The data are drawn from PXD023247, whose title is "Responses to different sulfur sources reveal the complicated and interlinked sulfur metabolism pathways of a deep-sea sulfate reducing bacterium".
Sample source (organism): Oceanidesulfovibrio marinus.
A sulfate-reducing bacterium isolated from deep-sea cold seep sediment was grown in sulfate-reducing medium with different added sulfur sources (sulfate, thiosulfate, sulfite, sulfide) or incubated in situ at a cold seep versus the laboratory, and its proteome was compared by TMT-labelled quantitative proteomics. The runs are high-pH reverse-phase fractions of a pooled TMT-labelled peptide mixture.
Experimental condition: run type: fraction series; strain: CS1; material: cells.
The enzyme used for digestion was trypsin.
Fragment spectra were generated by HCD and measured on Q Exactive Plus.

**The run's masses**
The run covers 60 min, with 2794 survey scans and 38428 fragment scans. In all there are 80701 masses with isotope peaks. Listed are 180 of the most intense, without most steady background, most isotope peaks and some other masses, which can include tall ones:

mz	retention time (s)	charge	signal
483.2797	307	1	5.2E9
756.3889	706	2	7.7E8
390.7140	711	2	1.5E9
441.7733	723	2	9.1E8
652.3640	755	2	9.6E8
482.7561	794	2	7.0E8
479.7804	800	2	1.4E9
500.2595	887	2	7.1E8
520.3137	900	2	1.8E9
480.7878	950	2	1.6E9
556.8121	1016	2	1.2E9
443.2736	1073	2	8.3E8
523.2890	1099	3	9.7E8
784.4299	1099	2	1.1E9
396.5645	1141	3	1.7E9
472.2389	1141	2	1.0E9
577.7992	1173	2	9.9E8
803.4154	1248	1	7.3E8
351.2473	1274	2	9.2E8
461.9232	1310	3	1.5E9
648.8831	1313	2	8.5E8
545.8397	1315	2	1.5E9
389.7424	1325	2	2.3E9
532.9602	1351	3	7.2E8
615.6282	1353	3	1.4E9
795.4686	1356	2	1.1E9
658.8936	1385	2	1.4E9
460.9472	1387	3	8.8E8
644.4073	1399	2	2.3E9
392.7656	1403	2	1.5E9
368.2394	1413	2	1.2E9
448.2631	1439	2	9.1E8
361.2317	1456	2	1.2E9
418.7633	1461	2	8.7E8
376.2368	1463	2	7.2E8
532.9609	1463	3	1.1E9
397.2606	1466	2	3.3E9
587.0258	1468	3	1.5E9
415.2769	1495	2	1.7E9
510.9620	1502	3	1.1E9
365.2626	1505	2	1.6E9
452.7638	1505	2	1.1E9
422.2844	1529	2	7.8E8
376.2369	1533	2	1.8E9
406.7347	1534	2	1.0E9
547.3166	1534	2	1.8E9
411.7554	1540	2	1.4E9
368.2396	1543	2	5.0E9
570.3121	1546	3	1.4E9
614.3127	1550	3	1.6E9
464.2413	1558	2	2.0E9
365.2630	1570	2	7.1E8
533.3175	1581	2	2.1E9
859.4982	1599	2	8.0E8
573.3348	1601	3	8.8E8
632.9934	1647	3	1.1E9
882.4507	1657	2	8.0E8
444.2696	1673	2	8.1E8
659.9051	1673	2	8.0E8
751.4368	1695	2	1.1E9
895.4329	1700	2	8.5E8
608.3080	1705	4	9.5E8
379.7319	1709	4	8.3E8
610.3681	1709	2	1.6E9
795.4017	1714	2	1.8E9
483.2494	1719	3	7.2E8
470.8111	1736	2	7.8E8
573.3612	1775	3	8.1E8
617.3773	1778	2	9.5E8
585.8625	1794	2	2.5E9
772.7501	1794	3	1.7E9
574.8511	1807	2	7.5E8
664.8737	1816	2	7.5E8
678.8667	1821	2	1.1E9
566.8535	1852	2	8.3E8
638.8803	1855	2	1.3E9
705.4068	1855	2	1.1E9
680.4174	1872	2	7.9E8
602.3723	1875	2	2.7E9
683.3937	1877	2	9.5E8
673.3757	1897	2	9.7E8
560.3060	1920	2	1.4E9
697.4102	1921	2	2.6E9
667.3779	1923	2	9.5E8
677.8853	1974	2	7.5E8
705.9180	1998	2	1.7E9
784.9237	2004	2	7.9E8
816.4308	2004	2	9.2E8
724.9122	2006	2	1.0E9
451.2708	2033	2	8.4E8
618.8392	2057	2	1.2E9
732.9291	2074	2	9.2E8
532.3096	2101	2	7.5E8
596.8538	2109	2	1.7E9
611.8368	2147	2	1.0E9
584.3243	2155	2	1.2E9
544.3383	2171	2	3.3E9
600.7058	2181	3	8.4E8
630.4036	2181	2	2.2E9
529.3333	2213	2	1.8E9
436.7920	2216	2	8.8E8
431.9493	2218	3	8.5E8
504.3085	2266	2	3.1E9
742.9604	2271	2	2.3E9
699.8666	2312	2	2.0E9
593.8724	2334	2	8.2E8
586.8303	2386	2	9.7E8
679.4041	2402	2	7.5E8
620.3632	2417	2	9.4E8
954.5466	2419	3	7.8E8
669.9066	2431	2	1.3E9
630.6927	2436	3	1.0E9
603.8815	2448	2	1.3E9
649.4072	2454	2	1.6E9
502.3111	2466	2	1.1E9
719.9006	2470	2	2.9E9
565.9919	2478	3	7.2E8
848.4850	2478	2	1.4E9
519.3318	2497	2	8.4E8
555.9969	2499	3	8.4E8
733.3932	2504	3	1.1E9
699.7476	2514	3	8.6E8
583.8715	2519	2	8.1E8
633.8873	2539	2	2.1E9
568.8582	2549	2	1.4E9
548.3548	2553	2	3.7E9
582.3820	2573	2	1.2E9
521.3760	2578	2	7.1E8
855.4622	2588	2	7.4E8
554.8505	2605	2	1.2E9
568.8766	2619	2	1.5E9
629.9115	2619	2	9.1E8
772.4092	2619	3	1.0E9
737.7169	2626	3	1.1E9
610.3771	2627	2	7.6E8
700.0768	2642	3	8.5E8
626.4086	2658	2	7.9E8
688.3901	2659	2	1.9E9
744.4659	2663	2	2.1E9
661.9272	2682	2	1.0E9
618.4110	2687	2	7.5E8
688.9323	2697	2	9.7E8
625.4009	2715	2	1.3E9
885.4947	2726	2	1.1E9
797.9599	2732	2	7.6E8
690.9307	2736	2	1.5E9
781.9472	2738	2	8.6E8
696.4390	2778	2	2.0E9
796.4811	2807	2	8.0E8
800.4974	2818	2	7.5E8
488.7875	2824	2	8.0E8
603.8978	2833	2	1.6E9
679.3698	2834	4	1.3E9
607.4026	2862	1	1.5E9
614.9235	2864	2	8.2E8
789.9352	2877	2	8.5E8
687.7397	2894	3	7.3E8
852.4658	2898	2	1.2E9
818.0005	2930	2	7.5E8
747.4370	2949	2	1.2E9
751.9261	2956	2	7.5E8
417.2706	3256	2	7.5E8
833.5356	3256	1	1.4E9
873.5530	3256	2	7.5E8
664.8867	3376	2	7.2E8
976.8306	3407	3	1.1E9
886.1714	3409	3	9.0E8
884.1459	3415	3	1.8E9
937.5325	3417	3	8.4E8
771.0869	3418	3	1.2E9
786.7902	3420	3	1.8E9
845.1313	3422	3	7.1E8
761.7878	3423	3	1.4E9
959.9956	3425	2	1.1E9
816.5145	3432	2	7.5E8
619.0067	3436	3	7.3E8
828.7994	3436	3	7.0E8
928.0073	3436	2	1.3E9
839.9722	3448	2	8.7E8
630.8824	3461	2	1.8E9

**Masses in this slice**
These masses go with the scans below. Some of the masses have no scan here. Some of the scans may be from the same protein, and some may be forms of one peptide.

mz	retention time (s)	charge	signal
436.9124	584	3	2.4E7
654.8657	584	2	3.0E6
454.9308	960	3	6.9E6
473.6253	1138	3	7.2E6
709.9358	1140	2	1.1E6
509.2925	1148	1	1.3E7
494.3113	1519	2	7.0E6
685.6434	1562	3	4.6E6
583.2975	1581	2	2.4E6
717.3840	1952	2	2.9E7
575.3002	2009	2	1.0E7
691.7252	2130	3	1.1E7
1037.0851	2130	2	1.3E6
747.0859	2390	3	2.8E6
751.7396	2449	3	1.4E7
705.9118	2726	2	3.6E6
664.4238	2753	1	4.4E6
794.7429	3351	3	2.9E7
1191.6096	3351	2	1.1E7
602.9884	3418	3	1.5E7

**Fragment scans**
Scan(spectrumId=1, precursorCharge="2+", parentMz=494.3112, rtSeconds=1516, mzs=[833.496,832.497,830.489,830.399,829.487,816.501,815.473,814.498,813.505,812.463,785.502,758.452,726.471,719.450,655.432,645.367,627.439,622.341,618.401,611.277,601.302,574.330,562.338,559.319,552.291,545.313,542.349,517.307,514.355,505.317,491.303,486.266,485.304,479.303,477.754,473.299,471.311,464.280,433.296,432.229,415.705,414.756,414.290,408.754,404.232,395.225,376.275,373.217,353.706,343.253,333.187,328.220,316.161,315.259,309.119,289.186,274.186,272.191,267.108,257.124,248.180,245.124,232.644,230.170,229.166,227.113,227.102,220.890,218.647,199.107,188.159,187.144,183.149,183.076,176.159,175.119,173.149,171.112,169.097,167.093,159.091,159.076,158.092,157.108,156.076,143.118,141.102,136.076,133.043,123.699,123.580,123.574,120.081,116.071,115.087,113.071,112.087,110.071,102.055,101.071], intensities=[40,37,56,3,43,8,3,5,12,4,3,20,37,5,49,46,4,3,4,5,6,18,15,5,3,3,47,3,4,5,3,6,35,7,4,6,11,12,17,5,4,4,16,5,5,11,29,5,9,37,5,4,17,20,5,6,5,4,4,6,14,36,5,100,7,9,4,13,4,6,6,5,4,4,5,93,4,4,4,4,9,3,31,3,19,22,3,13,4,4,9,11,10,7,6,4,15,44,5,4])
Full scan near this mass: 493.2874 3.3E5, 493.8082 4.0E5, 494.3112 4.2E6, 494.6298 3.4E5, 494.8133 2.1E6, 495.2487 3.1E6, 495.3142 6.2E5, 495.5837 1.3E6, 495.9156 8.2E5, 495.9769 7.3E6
Labelled peaks: 175.119 = y1 +R; 333.187 = y3 +AS; 517.307 = y5 +AL; 574.330 = y6 +G; 645.367 = y7 +A; 343.253 = b1 +(tmt)-L; 414.290 = b2 +A; 471.311 = b3 +G; 542.349 = b4 +A; 655.432 = b5 +L; 726.471 = b6 +A; 813.505 = b7 +S; 157.108 = y1-H2O; 158.092 = y1-NH3; 245.124 = y2-NH3; 316.161 = y3-NH3; 315.259 = a1; 514.355 = a4; 627.439 = a5; 785.502 = a7; 485.304 = p-H2O^2; 112.087 = R-NH3 immonium; 230.170 = intact tag
Likeliest peptide: (tmt)-LAGALASR (near certain)

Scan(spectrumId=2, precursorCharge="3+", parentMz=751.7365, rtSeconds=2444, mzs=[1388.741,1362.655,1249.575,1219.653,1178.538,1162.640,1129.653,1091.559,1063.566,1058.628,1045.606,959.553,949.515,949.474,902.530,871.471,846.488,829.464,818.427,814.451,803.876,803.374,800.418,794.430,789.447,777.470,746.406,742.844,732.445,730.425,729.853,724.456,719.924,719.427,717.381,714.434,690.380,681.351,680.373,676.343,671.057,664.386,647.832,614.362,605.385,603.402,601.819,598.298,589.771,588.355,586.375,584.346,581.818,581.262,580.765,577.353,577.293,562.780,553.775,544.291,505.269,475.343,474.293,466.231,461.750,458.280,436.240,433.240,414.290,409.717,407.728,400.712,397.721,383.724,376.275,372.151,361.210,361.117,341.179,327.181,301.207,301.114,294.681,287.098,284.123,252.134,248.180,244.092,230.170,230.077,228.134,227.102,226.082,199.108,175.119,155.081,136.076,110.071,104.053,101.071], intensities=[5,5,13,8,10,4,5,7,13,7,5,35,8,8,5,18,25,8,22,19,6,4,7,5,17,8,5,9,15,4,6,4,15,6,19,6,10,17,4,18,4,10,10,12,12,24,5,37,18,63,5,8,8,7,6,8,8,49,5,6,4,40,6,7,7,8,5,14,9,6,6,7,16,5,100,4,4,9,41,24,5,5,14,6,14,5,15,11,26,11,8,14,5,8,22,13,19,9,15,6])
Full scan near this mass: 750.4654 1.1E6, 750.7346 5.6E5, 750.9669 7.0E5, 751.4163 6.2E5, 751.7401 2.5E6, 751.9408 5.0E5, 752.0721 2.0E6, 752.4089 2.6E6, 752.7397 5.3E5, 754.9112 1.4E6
Labelled peaks: 175.119 = y1 +R; 577.293 = y5; 690.380 = y6 +L; 789.447 = y7 +V; 902.530 = y8 +I; 959.553 = y9 +G; 1058.628 = y10 +V; 1129.653 = y11 +A; 1388.741 = y14 +GSD; 544.291 = b3 +(tmt)-EQG; 681.351 = b4 +H; 341.179 = b4^2; 794.430 = b5 +I; 397.721 = b5^2; 433.240 = b6^2 +A; 461.750 = b7^2 +G; 505.269 = b8^2 +S; 562.780 = b9^2 +D; 598.298 = b10^2 +A; 647.832 = b11^2 +V; 676.343 = b12^2 +G; 553.775 = b9-H2O^2; 228.134 = internal AVG; 101.071 = Q immonium; 110.071 = H immonium; 230.170 = intact tag
Likeliest peptide: (tmt)-EQGHIAGSDAVGIVLTSVDR (very likely)

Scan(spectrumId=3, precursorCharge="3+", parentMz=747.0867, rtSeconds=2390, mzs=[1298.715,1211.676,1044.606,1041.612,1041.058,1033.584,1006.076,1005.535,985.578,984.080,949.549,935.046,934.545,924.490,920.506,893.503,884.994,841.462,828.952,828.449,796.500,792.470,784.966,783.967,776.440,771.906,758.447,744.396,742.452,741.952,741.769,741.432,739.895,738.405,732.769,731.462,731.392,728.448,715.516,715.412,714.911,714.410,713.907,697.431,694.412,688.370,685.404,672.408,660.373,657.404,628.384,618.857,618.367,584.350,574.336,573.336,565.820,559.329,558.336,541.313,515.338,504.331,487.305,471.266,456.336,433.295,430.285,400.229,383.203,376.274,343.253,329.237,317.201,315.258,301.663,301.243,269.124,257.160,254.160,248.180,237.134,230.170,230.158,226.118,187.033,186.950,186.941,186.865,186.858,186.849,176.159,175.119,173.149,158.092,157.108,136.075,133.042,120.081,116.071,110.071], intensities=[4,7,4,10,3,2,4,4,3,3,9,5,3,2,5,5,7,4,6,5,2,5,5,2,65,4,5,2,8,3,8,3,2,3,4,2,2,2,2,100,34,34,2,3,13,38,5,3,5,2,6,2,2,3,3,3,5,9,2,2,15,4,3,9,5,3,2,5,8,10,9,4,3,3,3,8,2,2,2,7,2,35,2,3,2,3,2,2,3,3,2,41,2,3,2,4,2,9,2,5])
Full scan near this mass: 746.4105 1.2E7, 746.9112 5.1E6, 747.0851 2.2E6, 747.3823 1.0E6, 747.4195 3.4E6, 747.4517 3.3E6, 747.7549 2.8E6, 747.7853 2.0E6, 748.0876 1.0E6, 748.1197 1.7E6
Labelled peaks: 175.119 = y1 +R; 400.229 = y3 +PQ; 471.266 = y4 +A; 584.350 = y5 +L; 697.431 = y6 +L; 796.500 = y7 +V; 1298.715 = y12; 776.440 = y14^2 +PR; 317.201 = b1 +(tmt)-S; 430.285 = b2 +L; 559.329 = b3 +E; 688.370 = b4 +E; 771.906 = b12^2; 828.449 = b13^2 +L; 884.994 = b14^2 +L; 920.506 = b15^2 +A; 157.108 = y1-H2O; 158.092 = y1-NH3; 383.203 = y3-NH3; 541.313 = b3-H2O; 924.490 = b6-NH3; 660.373 = a4; 269.124 = internal PGN; 120.081 = F immonium; 230.170 = intact tag; 828.952 = b13^2 M+1
Likeliest peptide: (tmt)-SLEEPRPGNSFVLLAPQR (near certain)

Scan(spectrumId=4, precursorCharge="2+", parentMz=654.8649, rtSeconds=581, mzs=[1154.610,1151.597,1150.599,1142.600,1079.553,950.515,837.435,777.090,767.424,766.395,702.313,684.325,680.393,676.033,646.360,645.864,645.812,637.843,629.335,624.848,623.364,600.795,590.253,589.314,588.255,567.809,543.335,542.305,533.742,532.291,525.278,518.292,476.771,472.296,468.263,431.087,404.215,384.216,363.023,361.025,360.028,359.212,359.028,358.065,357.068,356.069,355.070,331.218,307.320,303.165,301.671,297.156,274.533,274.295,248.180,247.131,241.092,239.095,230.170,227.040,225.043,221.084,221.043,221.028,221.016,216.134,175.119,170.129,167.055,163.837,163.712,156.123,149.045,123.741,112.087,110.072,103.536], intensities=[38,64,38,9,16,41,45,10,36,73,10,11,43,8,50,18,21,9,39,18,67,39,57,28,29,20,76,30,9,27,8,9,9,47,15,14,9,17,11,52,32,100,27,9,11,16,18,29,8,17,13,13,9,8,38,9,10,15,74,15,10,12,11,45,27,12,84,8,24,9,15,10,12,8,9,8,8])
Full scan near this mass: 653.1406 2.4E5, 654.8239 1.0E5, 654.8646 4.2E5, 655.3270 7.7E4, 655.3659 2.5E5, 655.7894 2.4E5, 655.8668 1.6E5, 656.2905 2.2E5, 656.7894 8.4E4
Labelled peaks: 175.119 = y1 +R; 542.305 = y5; 629.335 = y6 +S; 766.395 = y7 +H; 837.435 = y8 +A; 950.515 = y9 +L; 359.212 = b1 +(tmt)-E; 472.296 = b2 +L; 543.335 = b3 +A; 680.393 = b4 +H; 767.424 = b5 +S; 384.216 = b5^2; 468.263 = b7^2 +PA; 532.291 = b8^2 +Q; 567.809 = b9^2 +A; 525.278 = y5-NH3; 331.218 = a1; 645.864 = p-H2O^2; 297.156 = internal PAQ; 110.072 = H immonium; 112.087 = R-NH3 immonium; 230.170 = intact tag
Likeliest peptide: (tmt)-ELAHSPAQAR (near certain)

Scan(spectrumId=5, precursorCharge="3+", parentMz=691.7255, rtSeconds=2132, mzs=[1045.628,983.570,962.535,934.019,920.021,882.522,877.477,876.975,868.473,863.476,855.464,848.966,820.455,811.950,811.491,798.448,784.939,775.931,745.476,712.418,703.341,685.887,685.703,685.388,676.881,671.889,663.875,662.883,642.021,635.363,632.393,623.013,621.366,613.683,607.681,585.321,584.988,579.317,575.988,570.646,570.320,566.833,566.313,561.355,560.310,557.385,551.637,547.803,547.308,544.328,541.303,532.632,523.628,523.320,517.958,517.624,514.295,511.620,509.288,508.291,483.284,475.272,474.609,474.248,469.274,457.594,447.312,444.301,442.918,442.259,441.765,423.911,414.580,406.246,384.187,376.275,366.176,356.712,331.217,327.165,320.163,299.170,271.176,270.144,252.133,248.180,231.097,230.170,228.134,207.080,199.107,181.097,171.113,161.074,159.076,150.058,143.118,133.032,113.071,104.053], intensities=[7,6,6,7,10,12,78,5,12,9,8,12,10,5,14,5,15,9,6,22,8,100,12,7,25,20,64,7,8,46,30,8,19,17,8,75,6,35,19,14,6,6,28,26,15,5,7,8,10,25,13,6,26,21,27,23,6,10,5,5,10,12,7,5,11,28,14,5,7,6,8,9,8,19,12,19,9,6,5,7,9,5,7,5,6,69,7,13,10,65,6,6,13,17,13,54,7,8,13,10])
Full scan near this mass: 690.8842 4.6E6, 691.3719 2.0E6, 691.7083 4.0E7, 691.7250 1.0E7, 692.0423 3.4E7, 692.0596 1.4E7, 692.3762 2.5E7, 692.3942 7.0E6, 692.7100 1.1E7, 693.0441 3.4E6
Labelled peaks: 376.275 = y1 +K(tmt); 447.312 = y2 +A; 561.355 = y3 +N; 632.393 = y4 +A; 745.476 = y5 +L; 331.217 = b1 +(tmt)-T; 544.328 = b4 +GGV; 712.418 = b6 +PA; 811.491 = b7 +V; 882.522 = b8 +A; 983.570 = b9 +T; 230.170 = intact tag
Likeliest peptide: (tmt)-TGGVPAVATEESLANAK(tmt) (very likely)

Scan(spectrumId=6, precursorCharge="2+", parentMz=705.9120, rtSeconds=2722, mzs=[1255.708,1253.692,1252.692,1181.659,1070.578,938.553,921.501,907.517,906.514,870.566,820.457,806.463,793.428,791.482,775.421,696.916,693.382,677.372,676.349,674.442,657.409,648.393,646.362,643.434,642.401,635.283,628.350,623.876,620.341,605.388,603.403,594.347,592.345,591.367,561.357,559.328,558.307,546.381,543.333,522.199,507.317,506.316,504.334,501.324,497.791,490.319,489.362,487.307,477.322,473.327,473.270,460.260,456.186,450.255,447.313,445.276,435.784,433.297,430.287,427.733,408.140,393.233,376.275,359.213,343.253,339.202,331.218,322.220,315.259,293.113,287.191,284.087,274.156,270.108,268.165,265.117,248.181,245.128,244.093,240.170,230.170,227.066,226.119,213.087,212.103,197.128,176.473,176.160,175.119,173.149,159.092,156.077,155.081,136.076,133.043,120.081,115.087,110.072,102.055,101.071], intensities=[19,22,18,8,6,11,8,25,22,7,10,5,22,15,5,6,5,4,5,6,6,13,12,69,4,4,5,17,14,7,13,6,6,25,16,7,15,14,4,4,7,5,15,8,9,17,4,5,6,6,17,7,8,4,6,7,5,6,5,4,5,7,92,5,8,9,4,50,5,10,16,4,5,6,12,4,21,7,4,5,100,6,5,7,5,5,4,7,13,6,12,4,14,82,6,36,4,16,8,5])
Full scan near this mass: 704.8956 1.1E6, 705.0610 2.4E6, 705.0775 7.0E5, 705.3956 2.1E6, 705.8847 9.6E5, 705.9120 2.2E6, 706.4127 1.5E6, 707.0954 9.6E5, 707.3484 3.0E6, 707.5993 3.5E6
Labelled peaks: 376.275 = y1 +K(tmt); 433.297 = y2 +G; 490.319 = y3 +G; 591.367 = y4 +T; 791.482 = y6 +SI; 938.553 = y7 +F; 287.191 = b1 +(tmt)-G; 473.270 = b2 +W; 620.341 = b3 +F; 820.457 = b5 +SI; 921.501 = b6 +T; 445.276 = a2; 592.345 = a3; 120.081 = F immonium; 159.092 = W immonium; 230.170 = intact tag
Likeliest peptide: (tmt)-GWFSITGGK(tmt) (near certain)

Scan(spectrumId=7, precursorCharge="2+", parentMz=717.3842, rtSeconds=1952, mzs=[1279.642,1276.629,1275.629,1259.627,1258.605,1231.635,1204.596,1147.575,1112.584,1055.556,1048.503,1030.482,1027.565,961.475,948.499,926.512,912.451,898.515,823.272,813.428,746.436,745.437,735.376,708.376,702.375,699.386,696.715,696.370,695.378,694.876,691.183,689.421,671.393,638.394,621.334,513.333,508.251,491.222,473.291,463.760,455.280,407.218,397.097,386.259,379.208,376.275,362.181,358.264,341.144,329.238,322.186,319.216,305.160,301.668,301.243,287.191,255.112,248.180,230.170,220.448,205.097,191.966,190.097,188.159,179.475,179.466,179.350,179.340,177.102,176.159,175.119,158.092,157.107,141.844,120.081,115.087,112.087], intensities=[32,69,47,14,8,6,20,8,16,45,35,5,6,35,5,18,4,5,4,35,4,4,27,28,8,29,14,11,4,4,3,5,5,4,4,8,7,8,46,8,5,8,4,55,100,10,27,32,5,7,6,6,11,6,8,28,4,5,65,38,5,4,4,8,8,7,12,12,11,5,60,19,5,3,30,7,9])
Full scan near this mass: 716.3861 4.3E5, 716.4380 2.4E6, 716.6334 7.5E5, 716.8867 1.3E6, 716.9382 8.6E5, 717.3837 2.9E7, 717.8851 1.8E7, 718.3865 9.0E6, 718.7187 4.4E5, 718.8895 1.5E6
Labelled peaks: 175.119 = y1 +R; 322.186 = y2 +F; 379.208 = y3 +G; 508.251 = y4 +E; 621.334 = y5 +L; 735.376 = y6 +N; 961.475 = y8 +PE; 1048.503 = y9 +S; 1147.575 = y10 +V; 287.191 = b1 +(tmt)-G; 386.259 = b2 +V; 473.291 = b3 +S; 699.386 = b5 +PE; 813.428 = b6 +N; 926.512 = b7 +L; 1055.556 = b8 +E; 1112.584 = b9 +G; 157.107 = y1-H2O; 158.092 = y1-NH3; 305.160 = y2-NH3; 362.181 = y3-NH3; 491.222 = y4-NH3; 455.280 = b3-H2O; 358.264 = a2; 671.393 = a5; 898.515 = a7; 1027.565 = a8; 708.376 = p-H2O^2; 177.102 = internal GF-CO; 205.097 = internal GF; 341.144 = internal PEN; 112.087 = R-NH3 immonium; 120.081 = F immonium; 230.170 = intact tag
Likeliest peptide: (tmt)-GVSPENLEGFR (near certain)

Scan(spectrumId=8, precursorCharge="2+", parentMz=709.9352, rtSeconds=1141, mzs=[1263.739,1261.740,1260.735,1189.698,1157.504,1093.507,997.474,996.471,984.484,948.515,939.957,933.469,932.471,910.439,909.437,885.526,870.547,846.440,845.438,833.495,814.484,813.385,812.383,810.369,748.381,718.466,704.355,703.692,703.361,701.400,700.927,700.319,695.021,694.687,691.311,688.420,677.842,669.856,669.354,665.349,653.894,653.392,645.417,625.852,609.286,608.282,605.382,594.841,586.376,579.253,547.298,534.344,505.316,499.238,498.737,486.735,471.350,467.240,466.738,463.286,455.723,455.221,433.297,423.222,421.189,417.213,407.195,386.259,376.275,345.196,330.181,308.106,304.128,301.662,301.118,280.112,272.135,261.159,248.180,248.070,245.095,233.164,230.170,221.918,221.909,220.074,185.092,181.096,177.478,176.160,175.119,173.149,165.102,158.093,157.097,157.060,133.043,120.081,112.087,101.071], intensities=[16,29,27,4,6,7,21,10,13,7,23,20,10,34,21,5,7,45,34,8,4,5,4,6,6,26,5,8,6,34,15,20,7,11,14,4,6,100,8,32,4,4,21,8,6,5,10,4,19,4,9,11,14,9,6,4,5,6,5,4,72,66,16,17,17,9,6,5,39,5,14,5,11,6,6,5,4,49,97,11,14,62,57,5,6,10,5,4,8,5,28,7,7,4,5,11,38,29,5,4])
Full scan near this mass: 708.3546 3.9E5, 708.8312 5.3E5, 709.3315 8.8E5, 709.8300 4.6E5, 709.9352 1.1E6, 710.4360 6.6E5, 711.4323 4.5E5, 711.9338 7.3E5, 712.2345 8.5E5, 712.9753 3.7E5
Labelled peaks: 376.275 = y1 +K(tmt); 433.297 = y2 +G; 534.344 = y3 +T; 605.382 = y4 +A; 718.466 = y5 +L; 833.495 = y6 +D; 948.515 = y7 +D; 653.392 = y8^2 +K(tmt); 471.350 = b2 +LK(tmt); 586.376 = b3 +D; 701.400 = b4 +D; 814.484 = b5 +L; 885.526 = b6 +A; 700.927 = p-H2O^2; 230.170 = intact tag; 653.894 = y8^2 M+1
Likeliest peptide: LK(tmt)DDLATGK(tmt) (very likely)

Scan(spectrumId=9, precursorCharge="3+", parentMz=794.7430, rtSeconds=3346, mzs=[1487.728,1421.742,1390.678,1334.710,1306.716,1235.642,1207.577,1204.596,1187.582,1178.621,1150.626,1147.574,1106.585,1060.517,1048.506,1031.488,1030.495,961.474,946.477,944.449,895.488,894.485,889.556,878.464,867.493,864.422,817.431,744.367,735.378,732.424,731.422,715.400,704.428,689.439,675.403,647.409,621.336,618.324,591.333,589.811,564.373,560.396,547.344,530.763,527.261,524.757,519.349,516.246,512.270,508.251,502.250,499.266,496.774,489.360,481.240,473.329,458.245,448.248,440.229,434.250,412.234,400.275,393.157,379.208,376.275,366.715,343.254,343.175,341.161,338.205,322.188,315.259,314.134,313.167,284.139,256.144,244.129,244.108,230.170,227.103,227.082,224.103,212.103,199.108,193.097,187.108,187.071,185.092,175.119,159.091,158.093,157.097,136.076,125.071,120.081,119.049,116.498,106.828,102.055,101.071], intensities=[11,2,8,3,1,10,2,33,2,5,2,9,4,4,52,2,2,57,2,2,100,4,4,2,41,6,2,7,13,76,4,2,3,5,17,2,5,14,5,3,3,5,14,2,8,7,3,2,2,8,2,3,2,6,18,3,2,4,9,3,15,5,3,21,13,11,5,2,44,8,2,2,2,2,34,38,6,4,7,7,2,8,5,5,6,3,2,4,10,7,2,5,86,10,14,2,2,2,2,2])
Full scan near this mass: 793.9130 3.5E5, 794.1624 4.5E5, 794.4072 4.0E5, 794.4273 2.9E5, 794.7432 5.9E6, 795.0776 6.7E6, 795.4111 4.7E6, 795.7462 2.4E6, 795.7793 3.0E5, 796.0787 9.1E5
Relative to scan 7, the neutral mass is about 948.45 Da heavier. Recurring here: scan 7's y2, y3, y4, y5, y6, y8, y9 and y10. Shifted by that mass: that scan's b1 to 1235.642 (b9 here), b2 to 1334.710 (b10 here), b3 to 1421.742 (b11 here).
Labelled peaks: 175.119 = y1 +R; 322.188 = y2 +F; 379.208 = y3 +G; 508.251 = y4 +E; 621.336 = y5 +L; 735.378 = y6 +N; 864.422 = y7 +E; 961.474 = y8 +P; 481.240 = y8^2; 1048.506 = y9 +S; 524.757 = y9^2; 1147.574 = y10 +V; 1204.596 = y11 +G; 1390.678 = y12 +W; 1487.728 = y13 +P; 744.367 = y13^2; 343.254 = b1 +(tmt)-L; 400.275 = b2 +G; 547.344 = b3 +F; 675.403 = b4 +Q; 732.424 = b5 +G; 895.488 = b6 +Y; 1178.621 = b8 +PW; 1235.642 = b9 +G; 1334.710 = b10 +V; 1421.742 = b11 +S; 158.093 = y1-NH3; 944.449 = y8-NH3; 1030.495 = y9-H2O; 1031.488 = y9-NH3; 516.246 = y9-NH3^2; 715.400 = b5-NH3; 878.464 = b6-NH3; 315.259 = a1; 519.349 = a3; 647.409 = a4; 704.428 = a5; 867.493 = a6; 1150.626 = a8; 1306.716 = a10; 157.097 = internal GV; 185.092 = internal SP; 187.071 = internal EG; 187.108 = internal VS; 199.108 = internal PE-CO; 227.103 = internal PE; 244.108 = internal WG; 244.129 = internal GVS; 256.144 = internal PW-CO; 284.139 = internal PW; 314.134 = internal SPE; 341.161 = internal PWG; 343.175 = internal WGV; 440.229 = internal PWGV; 527.261 = internal PWGVS; 101.071 = Q immonium; 102.055 = E immonium; 120.081 = F immonium; 136.076 = Y immonium; 159.091 = W immonium; 230.170 = intact tag
Likeliest peptide: (tmt)-LGFQGYPWGVSPENLEGFR (near certain)

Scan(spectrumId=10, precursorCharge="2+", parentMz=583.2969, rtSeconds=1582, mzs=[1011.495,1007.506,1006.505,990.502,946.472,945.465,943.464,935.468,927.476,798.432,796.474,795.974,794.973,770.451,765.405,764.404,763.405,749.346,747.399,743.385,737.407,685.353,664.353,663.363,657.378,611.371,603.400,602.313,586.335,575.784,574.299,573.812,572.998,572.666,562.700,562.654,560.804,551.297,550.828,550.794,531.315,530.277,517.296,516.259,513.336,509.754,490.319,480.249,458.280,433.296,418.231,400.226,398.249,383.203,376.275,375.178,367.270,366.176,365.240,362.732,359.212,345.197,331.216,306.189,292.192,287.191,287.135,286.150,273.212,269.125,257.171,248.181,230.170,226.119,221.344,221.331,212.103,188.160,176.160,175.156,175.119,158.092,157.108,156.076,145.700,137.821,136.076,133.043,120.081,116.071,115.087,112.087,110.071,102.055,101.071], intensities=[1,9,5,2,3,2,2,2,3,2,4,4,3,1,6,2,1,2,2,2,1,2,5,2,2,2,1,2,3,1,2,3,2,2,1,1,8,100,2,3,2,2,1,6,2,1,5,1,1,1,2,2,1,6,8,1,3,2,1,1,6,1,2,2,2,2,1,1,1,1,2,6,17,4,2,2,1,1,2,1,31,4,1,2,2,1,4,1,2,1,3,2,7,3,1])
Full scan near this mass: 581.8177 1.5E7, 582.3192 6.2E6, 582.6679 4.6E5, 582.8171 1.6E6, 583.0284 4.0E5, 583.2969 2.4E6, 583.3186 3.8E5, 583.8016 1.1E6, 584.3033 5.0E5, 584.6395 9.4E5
Labelled peaks: 175.119 = y1 +R; 359.212 = b1 +(tmt)-E; 602.313 = b3 +WG; 749.346 = b4 +M(ox); 157.108 = y1-H2O; 158.092 = y1-NH3; 286.150 = y2-H2O; 287.135 = y2-NH3; 400.226 = y3-NH3; 743.385 = y6-CH4SO; 685.353 = b4-CH4SO; 798.432 = b5-CH4SO; 927.476 = b6-CH4SO; 331.216 = a1; 517.296 = a2; 551.297 = p-CH4SO^2; 574.299 = p-H2O^2; 102.055 = E immonium; 112.087 = R-NH3 immonium; 230.170 = intact tag
Likeliest peptide: (tmt)-EWGM(ox)LER (very likely)

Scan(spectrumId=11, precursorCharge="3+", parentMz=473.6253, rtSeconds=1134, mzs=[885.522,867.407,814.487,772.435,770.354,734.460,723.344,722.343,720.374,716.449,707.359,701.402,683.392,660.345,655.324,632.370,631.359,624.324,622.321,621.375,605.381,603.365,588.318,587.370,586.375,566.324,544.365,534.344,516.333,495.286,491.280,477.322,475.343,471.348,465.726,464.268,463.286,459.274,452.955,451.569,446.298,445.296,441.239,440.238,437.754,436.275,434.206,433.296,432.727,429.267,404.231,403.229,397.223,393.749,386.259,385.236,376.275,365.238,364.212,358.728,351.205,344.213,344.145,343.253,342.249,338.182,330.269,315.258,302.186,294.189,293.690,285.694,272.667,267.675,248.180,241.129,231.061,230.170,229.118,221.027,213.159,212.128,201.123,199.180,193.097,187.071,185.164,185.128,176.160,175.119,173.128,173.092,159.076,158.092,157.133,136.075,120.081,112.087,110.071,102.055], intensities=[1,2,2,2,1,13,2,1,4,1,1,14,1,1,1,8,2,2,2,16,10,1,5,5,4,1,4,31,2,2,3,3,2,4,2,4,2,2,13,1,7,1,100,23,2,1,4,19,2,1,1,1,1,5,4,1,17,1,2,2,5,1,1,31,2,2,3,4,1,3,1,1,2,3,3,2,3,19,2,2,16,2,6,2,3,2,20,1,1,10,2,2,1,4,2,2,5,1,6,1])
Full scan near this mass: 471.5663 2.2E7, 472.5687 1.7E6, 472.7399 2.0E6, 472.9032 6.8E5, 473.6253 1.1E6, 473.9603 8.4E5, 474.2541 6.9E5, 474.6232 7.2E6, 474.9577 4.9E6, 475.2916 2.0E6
Same neutral mass as scan 8, in a different charge state and at about the same time. Recurring here: scan 8's b3, b4, b5, b6, y1, y2, y3 and y4.
Labelled peaks: 376.275 = y1 +K(tmt); 433.296 = y2 +G; 534.344 = y3 +T; 267.675 = y3^2; 605.381 = y4 +A; 471.348 = b2 +LK(tmt); 586.375 = b3 +D; 293.690 = b3^2; 701.402 = b4 +D; 351.205 = b4^2; 814.487 = b5 +L; 885.522 = b6 +A; 516.333 = y3-H2O; 587.370 = y4-H2O; 294.189 = y4-H2O^2; 683.392 = b4-H2O; 344.145 = internal DDL; 588.318 = internal K(tmt)DD; 230.170 = intact tag
Likeliest peptide: LK(tmt)DDLATGK(tmt) (near certain)

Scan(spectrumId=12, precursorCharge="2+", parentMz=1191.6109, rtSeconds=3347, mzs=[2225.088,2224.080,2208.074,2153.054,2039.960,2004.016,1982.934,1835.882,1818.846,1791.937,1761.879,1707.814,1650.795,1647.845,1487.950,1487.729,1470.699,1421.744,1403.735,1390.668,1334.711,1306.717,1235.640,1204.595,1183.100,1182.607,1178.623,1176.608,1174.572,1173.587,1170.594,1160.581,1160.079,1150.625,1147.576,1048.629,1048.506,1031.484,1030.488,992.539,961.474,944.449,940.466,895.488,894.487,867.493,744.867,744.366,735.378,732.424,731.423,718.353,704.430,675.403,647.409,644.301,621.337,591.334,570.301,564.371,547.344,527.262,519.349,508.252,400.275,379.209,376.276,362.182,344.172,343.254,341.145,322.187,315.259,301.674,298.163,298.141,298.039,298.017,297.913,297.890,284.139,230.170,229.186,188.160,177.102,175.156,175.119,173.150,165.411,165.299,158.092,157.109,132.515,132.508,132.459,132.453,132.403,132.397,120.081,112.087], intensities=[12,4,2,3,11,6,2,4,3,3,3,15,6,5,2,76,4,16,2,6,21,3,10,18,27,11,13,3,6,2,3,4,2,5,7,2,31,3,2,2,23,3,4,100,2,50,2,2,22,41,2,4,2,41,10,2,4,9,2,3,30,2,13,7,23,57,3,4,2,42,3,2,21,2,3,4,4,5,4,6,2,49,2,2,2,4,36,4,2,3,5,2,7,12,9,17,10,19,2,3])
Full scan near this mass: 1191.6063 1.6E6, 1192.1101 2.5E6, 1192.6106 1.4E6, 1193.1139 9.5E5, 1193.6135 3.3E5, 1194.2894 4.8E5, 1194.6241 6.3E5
Same neutral mass as scan 9, in a different charge state and at about the same time. The peaks in common include scan 9's y6, y8, y9, y10, y11, y12, y13 and y13^2.
Labelled peaks: 175.119 = y1 +R; 322.187 = y2 +F; 379.209 = y3 +G; 508.252 = y4 +E; 621.337 = y5 +L; 735.378 = y6 +N; 961.474 = y8 +PE; 1048.506 = y9 +S; 1147.576 = y10 +V; 1204.595 = y11 +G; 1390.668 = y12 +W; 1487.729 = y13 +P; 744.366 = y13^2; 1650.795 = y14 +Y; 1707.814 = y15 +G; 1835.882 = y16 +Q; 1982.934 = y17 +F; 2039.960 = y18 +G; 343.254 = b1 +(tmt)-L; 400.275 = b2 +G; 547.344 = b3 +F; 675.403 = b4 +Q; 732.424 = b5 +G; 895.488 = b6 +Y; 992.539 = b7 +P; 1178.623 = b8 +W; 1235.640 = b9 +G; 1334.711 = b10 +V; 1421.744 = b11 +S; 1647.845 = b13 +PE; 1761.879 = b14 +N; 2004.016 = b16 +LE; 157.109 = y1-H2O; 158.092 = y1-NH3; 362.182 = y3-NH3; 718.353 = y6-NH3; 944.449 = y8-NH3; 1030.488 = y9-H2O; 1031.484 = y9-NH3; 1470.699 = y13-NH3; 1818.846 = y16-NH3; 1403.735 = b11-H2O; 315.259 = a1; 519.349 = a3; 647.409 = a4; 704.430 = a5; 867.493 = a6; 1150.625 = a8; 1306.717 = a10; 1182.607 = p-H2O^2; 1183.100 = p-NH3^2; 284.139 = internal PW; 341.145 = internal PEN; 527.262 = internal PWGVS; 112.087 = R-NH3 immonium; 120.081 = F immonium; 230.170 = intact tag; 744.867 = y13^2 M+1
Likeliest peptide: (tmt)-LGFQGYPWGVSPENLEGFR (near certain)

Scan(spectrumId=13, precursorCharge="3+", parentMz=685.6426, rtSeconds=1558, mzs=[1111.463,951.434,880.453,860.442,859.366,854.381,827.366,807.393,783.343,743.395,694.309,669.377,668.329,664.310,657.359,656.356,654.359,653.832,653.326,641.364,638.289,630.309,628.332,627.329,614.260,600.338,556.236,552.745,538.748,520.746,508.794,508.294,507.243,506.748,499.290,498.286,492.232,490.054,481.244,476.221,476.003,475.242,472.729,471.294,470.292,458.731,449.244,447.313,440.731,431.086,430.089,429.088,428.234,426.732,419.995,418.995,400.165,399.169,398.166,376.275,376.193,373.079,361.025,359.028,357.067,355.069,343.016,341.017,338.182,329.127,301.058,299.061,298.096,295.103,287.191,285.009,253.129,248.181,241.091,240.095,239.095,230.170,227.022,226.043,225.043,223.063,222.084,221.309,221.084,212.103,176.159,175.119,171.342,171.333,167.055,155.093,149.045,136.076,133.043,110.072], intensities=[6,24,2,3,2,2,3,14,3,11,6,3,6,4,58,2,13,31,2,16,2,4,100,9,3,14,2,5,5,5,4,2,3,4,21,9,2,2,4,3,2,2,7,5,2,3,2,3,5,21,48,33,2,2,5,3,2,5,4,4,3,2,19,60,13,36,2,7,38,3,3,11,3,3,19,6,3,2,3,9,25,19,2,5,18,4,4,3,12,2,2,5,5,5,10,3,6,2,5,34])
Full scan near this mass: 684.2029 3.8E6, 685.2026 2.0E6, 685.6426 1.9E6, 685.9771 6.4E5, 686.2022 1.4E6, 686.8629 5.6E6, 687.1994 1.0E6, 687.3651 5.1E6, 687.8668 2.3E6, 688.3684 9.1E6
Labelled peaks: 175.119 = y1 +R; 338.182 = y2 +Y; 783.343 = y6; 854.381 = y7 +A; 951.434 = y8 +P; 476.221 = y8^2; 1111.463 = y9 +C(cam); 556.236 = y9^2; 492.232 = b2 +(tmt)-M(ox)D; 694.309 = b4 +MA; 807.393 = b5 +L; 472.729 = b6^2 +H; 552.745 = b7^2 +C(cam); 859.366 = b13^2; 428.234 = b2-CH4SO; 630.309 = b4-CH4SO; 743.395 = b5-CH4SO; 880.453 = b6-CH4SO; 664.310 = p-CH4SO^3; 110.072 = H immonium; 133.043 = C(cam) immonium; 136.076 = Y immonium; 230.170 = intact tag
Likeliest peptide: (tmt)-M(ox)DMALHC(cam)PAC(cam)AVDYR (very likely)

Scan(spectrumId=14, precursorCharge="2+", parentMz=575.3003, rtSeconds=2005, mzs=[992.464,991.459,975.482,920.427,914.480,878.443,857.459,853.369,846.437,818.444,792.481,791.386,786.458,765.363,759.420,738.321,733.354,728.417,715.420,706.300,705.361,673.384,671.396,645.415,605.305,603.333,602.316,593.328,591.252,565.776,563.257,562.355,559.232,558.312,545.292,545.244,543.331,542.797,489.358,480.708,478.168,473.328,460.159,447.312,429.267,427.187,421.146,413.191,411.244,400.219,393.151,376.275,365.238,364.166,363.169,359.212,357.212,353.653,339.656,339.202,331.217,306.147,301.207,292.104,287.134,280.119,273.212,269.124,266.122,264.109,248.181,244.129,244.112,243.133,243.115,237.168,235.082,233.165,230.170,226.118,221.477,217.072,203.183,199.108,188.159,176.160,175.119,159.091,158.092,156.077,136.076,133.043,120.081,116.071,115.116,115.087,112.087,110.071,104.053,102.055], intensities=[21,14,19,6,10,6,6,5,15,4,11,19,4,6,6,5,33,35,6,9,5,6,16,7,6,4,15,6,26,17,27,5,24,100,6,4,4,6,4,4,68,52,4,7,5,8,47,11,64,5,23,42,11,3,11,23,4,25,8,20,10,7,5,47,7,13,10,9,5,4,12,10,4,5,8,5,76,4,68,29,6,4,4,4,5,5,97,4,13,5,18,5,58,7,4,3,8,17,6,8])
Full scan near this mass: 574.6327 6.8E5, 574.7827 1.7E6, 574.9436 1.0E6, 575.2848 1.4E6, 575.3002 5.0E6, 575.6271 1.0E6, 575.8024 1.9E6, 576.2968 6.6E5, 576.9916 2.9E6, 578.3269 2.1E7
Compared with scan 10, the neutral mass is about 15.99 Da lighter. Recurring here: scan 10's b1, b3 and y1. Shifted by that mass: scan 10's b4 to 733.354.
Labelled peaks: 175.119 = y1 +R; 605.305 = y5; 791.386 = y6 +W; 359.212 = b1 +(tmt)-E; 545.292 = b2 +W; 602.316 = b3 +G; 733.354 = b4 +M; 846.437 = b5 +L; 975.482 = b6 +E; 158.092 = y1-NH3; 287.134 = y2-NH3; 400.219 = y3-NH3; 331.217 = a1; 705.361 = a4; 818.444 = a5; 102.055 = E immonium; 104.053 = M immonium; 112.087 = R-NH3 immonium; 159.091 = W immonium; 230.170 = intact tag
Likeliest peptide: (tmt)-EWGMLER (near certain)

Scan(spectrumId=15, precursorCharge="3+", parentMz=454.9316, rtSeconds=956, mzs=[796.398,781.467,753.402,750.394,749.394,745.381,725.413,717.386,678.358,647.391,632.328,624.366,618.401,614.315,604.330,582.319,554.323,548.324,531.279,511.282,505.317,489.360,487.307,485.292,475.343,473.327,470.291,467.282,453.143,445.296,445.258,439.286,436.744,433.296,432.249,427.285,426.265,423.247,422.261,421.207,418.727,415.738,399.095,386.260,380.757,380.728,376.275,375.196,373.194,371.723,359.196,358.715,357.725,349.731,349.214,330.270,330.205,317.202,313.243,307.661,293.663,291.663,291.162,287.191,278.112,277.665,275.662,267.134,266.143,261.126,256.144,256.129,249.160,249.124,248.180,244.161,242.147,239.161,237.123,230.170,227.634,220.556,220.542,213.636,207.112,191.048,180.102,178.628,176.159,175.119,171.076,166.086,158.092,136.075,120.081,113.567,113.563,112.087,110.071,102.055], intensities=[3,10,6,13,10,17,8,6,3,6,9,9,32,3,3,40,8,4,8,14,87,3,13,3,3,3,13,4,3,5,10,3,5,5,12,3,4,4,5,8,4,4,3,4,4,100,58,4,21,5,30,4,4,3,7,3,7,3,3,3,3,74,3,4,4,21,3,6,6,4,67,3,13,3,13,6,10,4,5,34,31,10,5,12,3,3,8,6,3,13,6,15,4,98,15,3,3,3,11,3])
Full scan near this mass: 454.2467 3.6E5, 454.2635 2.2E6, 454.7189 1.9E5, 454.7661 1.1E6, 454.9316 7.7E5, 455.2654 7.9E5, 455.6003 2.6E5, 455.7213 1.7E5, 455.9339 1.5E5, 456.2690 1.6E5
Labelled peaks: 376.275 = y1 +K(tmt); 505.317 = y2 +E; 618.401 = y3 +I; 781.467 = y4 +Y; 317.202 = b1 +(tmt)-S; 227.634 = b2^2 +H; 511.282 = b3 +G; 256.144 = b3^2; 582.319 = b4 +A; 291.663 = b4^2; 745.381 = b5 +Y; 373.194 = b5^2; 487.307 = y2-H2O; 426.265 = a2; 554.323 = a4; 717.386 = a5; 102.055 = E immonium; 110.071 = H immonium; 136.075 = Y immonium; 230.170 = intact tag
Likeliest peptide: (tmt)-SHGAYIEK(tmt) (near certain)

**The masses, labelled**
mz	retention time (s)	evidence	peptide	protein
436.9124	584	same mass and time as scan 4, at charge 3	(tmt)-ELAHSPAQAR	DNA polymerase III subunit delta (A0ABX6NI58)
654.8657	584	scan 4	(tmt)-ELAHSPAQAR	DNA polymerase III subunit delta (A0ABX6NI58)
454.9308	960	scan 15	(tmt)-SHGAYIEK(tmt)	PLP-dependent lyase/thiolase (A0ABX6NIB1)
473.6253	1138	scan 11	LK(tmt)DDLATGK(tmt)	Uncharacterized protein (A0A6P1ZIC1)
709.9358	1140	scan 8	LK(tmt)DDLATGK(tmt)	Uncharacterized protein (A0A6P1ZIC1)
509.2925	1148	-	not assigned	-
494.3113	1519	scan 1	(tmt)-LAGALASR	DNA polymerase III subunit delta (A0ABX6NI58)
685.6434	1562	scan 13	(tmt)-M(ox)DMALHC(cam)PAC(cam)AVDYR	PLP-dependent lyase/thiolase (A0ABX6NIB1)
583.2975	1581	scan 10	(tmt)-EWGM(ox)LER	PLP-dependent lyase/thiolase (A0ABX6NIB1)
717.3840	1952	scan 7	(tmt)-GVSPENLEGFR	Uncharacterized protein (A0A6P1ZIC1)
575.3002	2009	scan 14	(tmt)-EWGMLER	PLP-dependent lyase/thiolase (A0ABX6NIB1)
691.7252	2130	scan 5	(tmt)-TGGVPAVATEESLANAK(tmt)	PLP-dependent lyase/thiolase (A0ABX6NIB1)
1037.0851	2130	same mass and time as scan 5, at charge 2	(tmt)-TGGVPAVATEESLANAK(tmt)	PLP-dependent lyase/thiolase (A0ABX6NIB1)
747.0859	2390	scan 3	(tmt)-SLEEPRPGNSFVLLAPQR	DNA polymerase III subunit delta (A0ABX6NI58)
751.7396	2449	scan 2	(tmt)-EQGHIAGSDAVGIVLTSVDR	PLP-dependent lyase/thiolase (A0ABX6NIB1)
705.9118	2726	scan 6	(tmt)-GWFSITGGK(tmt)	DNA polymerase III subunit delta (A0ABX6NI58)
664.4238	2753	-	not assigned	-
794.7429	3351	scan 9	(tmt)-LGFQGYPWGVSPENLEGFR	Uncharacterized protein (A0A6P1ZIC1)
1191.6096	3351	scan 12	(tmt)-LGFQGYPWGVSPENLEGFR	Uncharacterized protein (A0A6P1ZIC1)
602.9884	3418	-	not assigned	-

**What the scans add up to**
- Scans 1, 3, 4 and 6: 4 peptides of DNA polymerase III subunit delta (E8L03_13625, A0ABX6NI58). These scans cover residues 29-38, 183-200, 250-258 and 290-297 of its 348 residues.
- Scans 2, 5, 10, 13, 14 and 15: 5 peptides of PLP-dependent lyase/thiolase (E8L03_10565, A0ABX6NIB1). These scans cover residues 1-15, 198-205, 290-296, 422-438 and 465-484 of its 490 residues.
- Scans 7, 8, 9, 11 and 12: 3 peptides of Uncharacterized protein (DQK91_12080, A0A6P1ZIC1). These scans cover residues 38-56 and 142-150 of its 200 residues.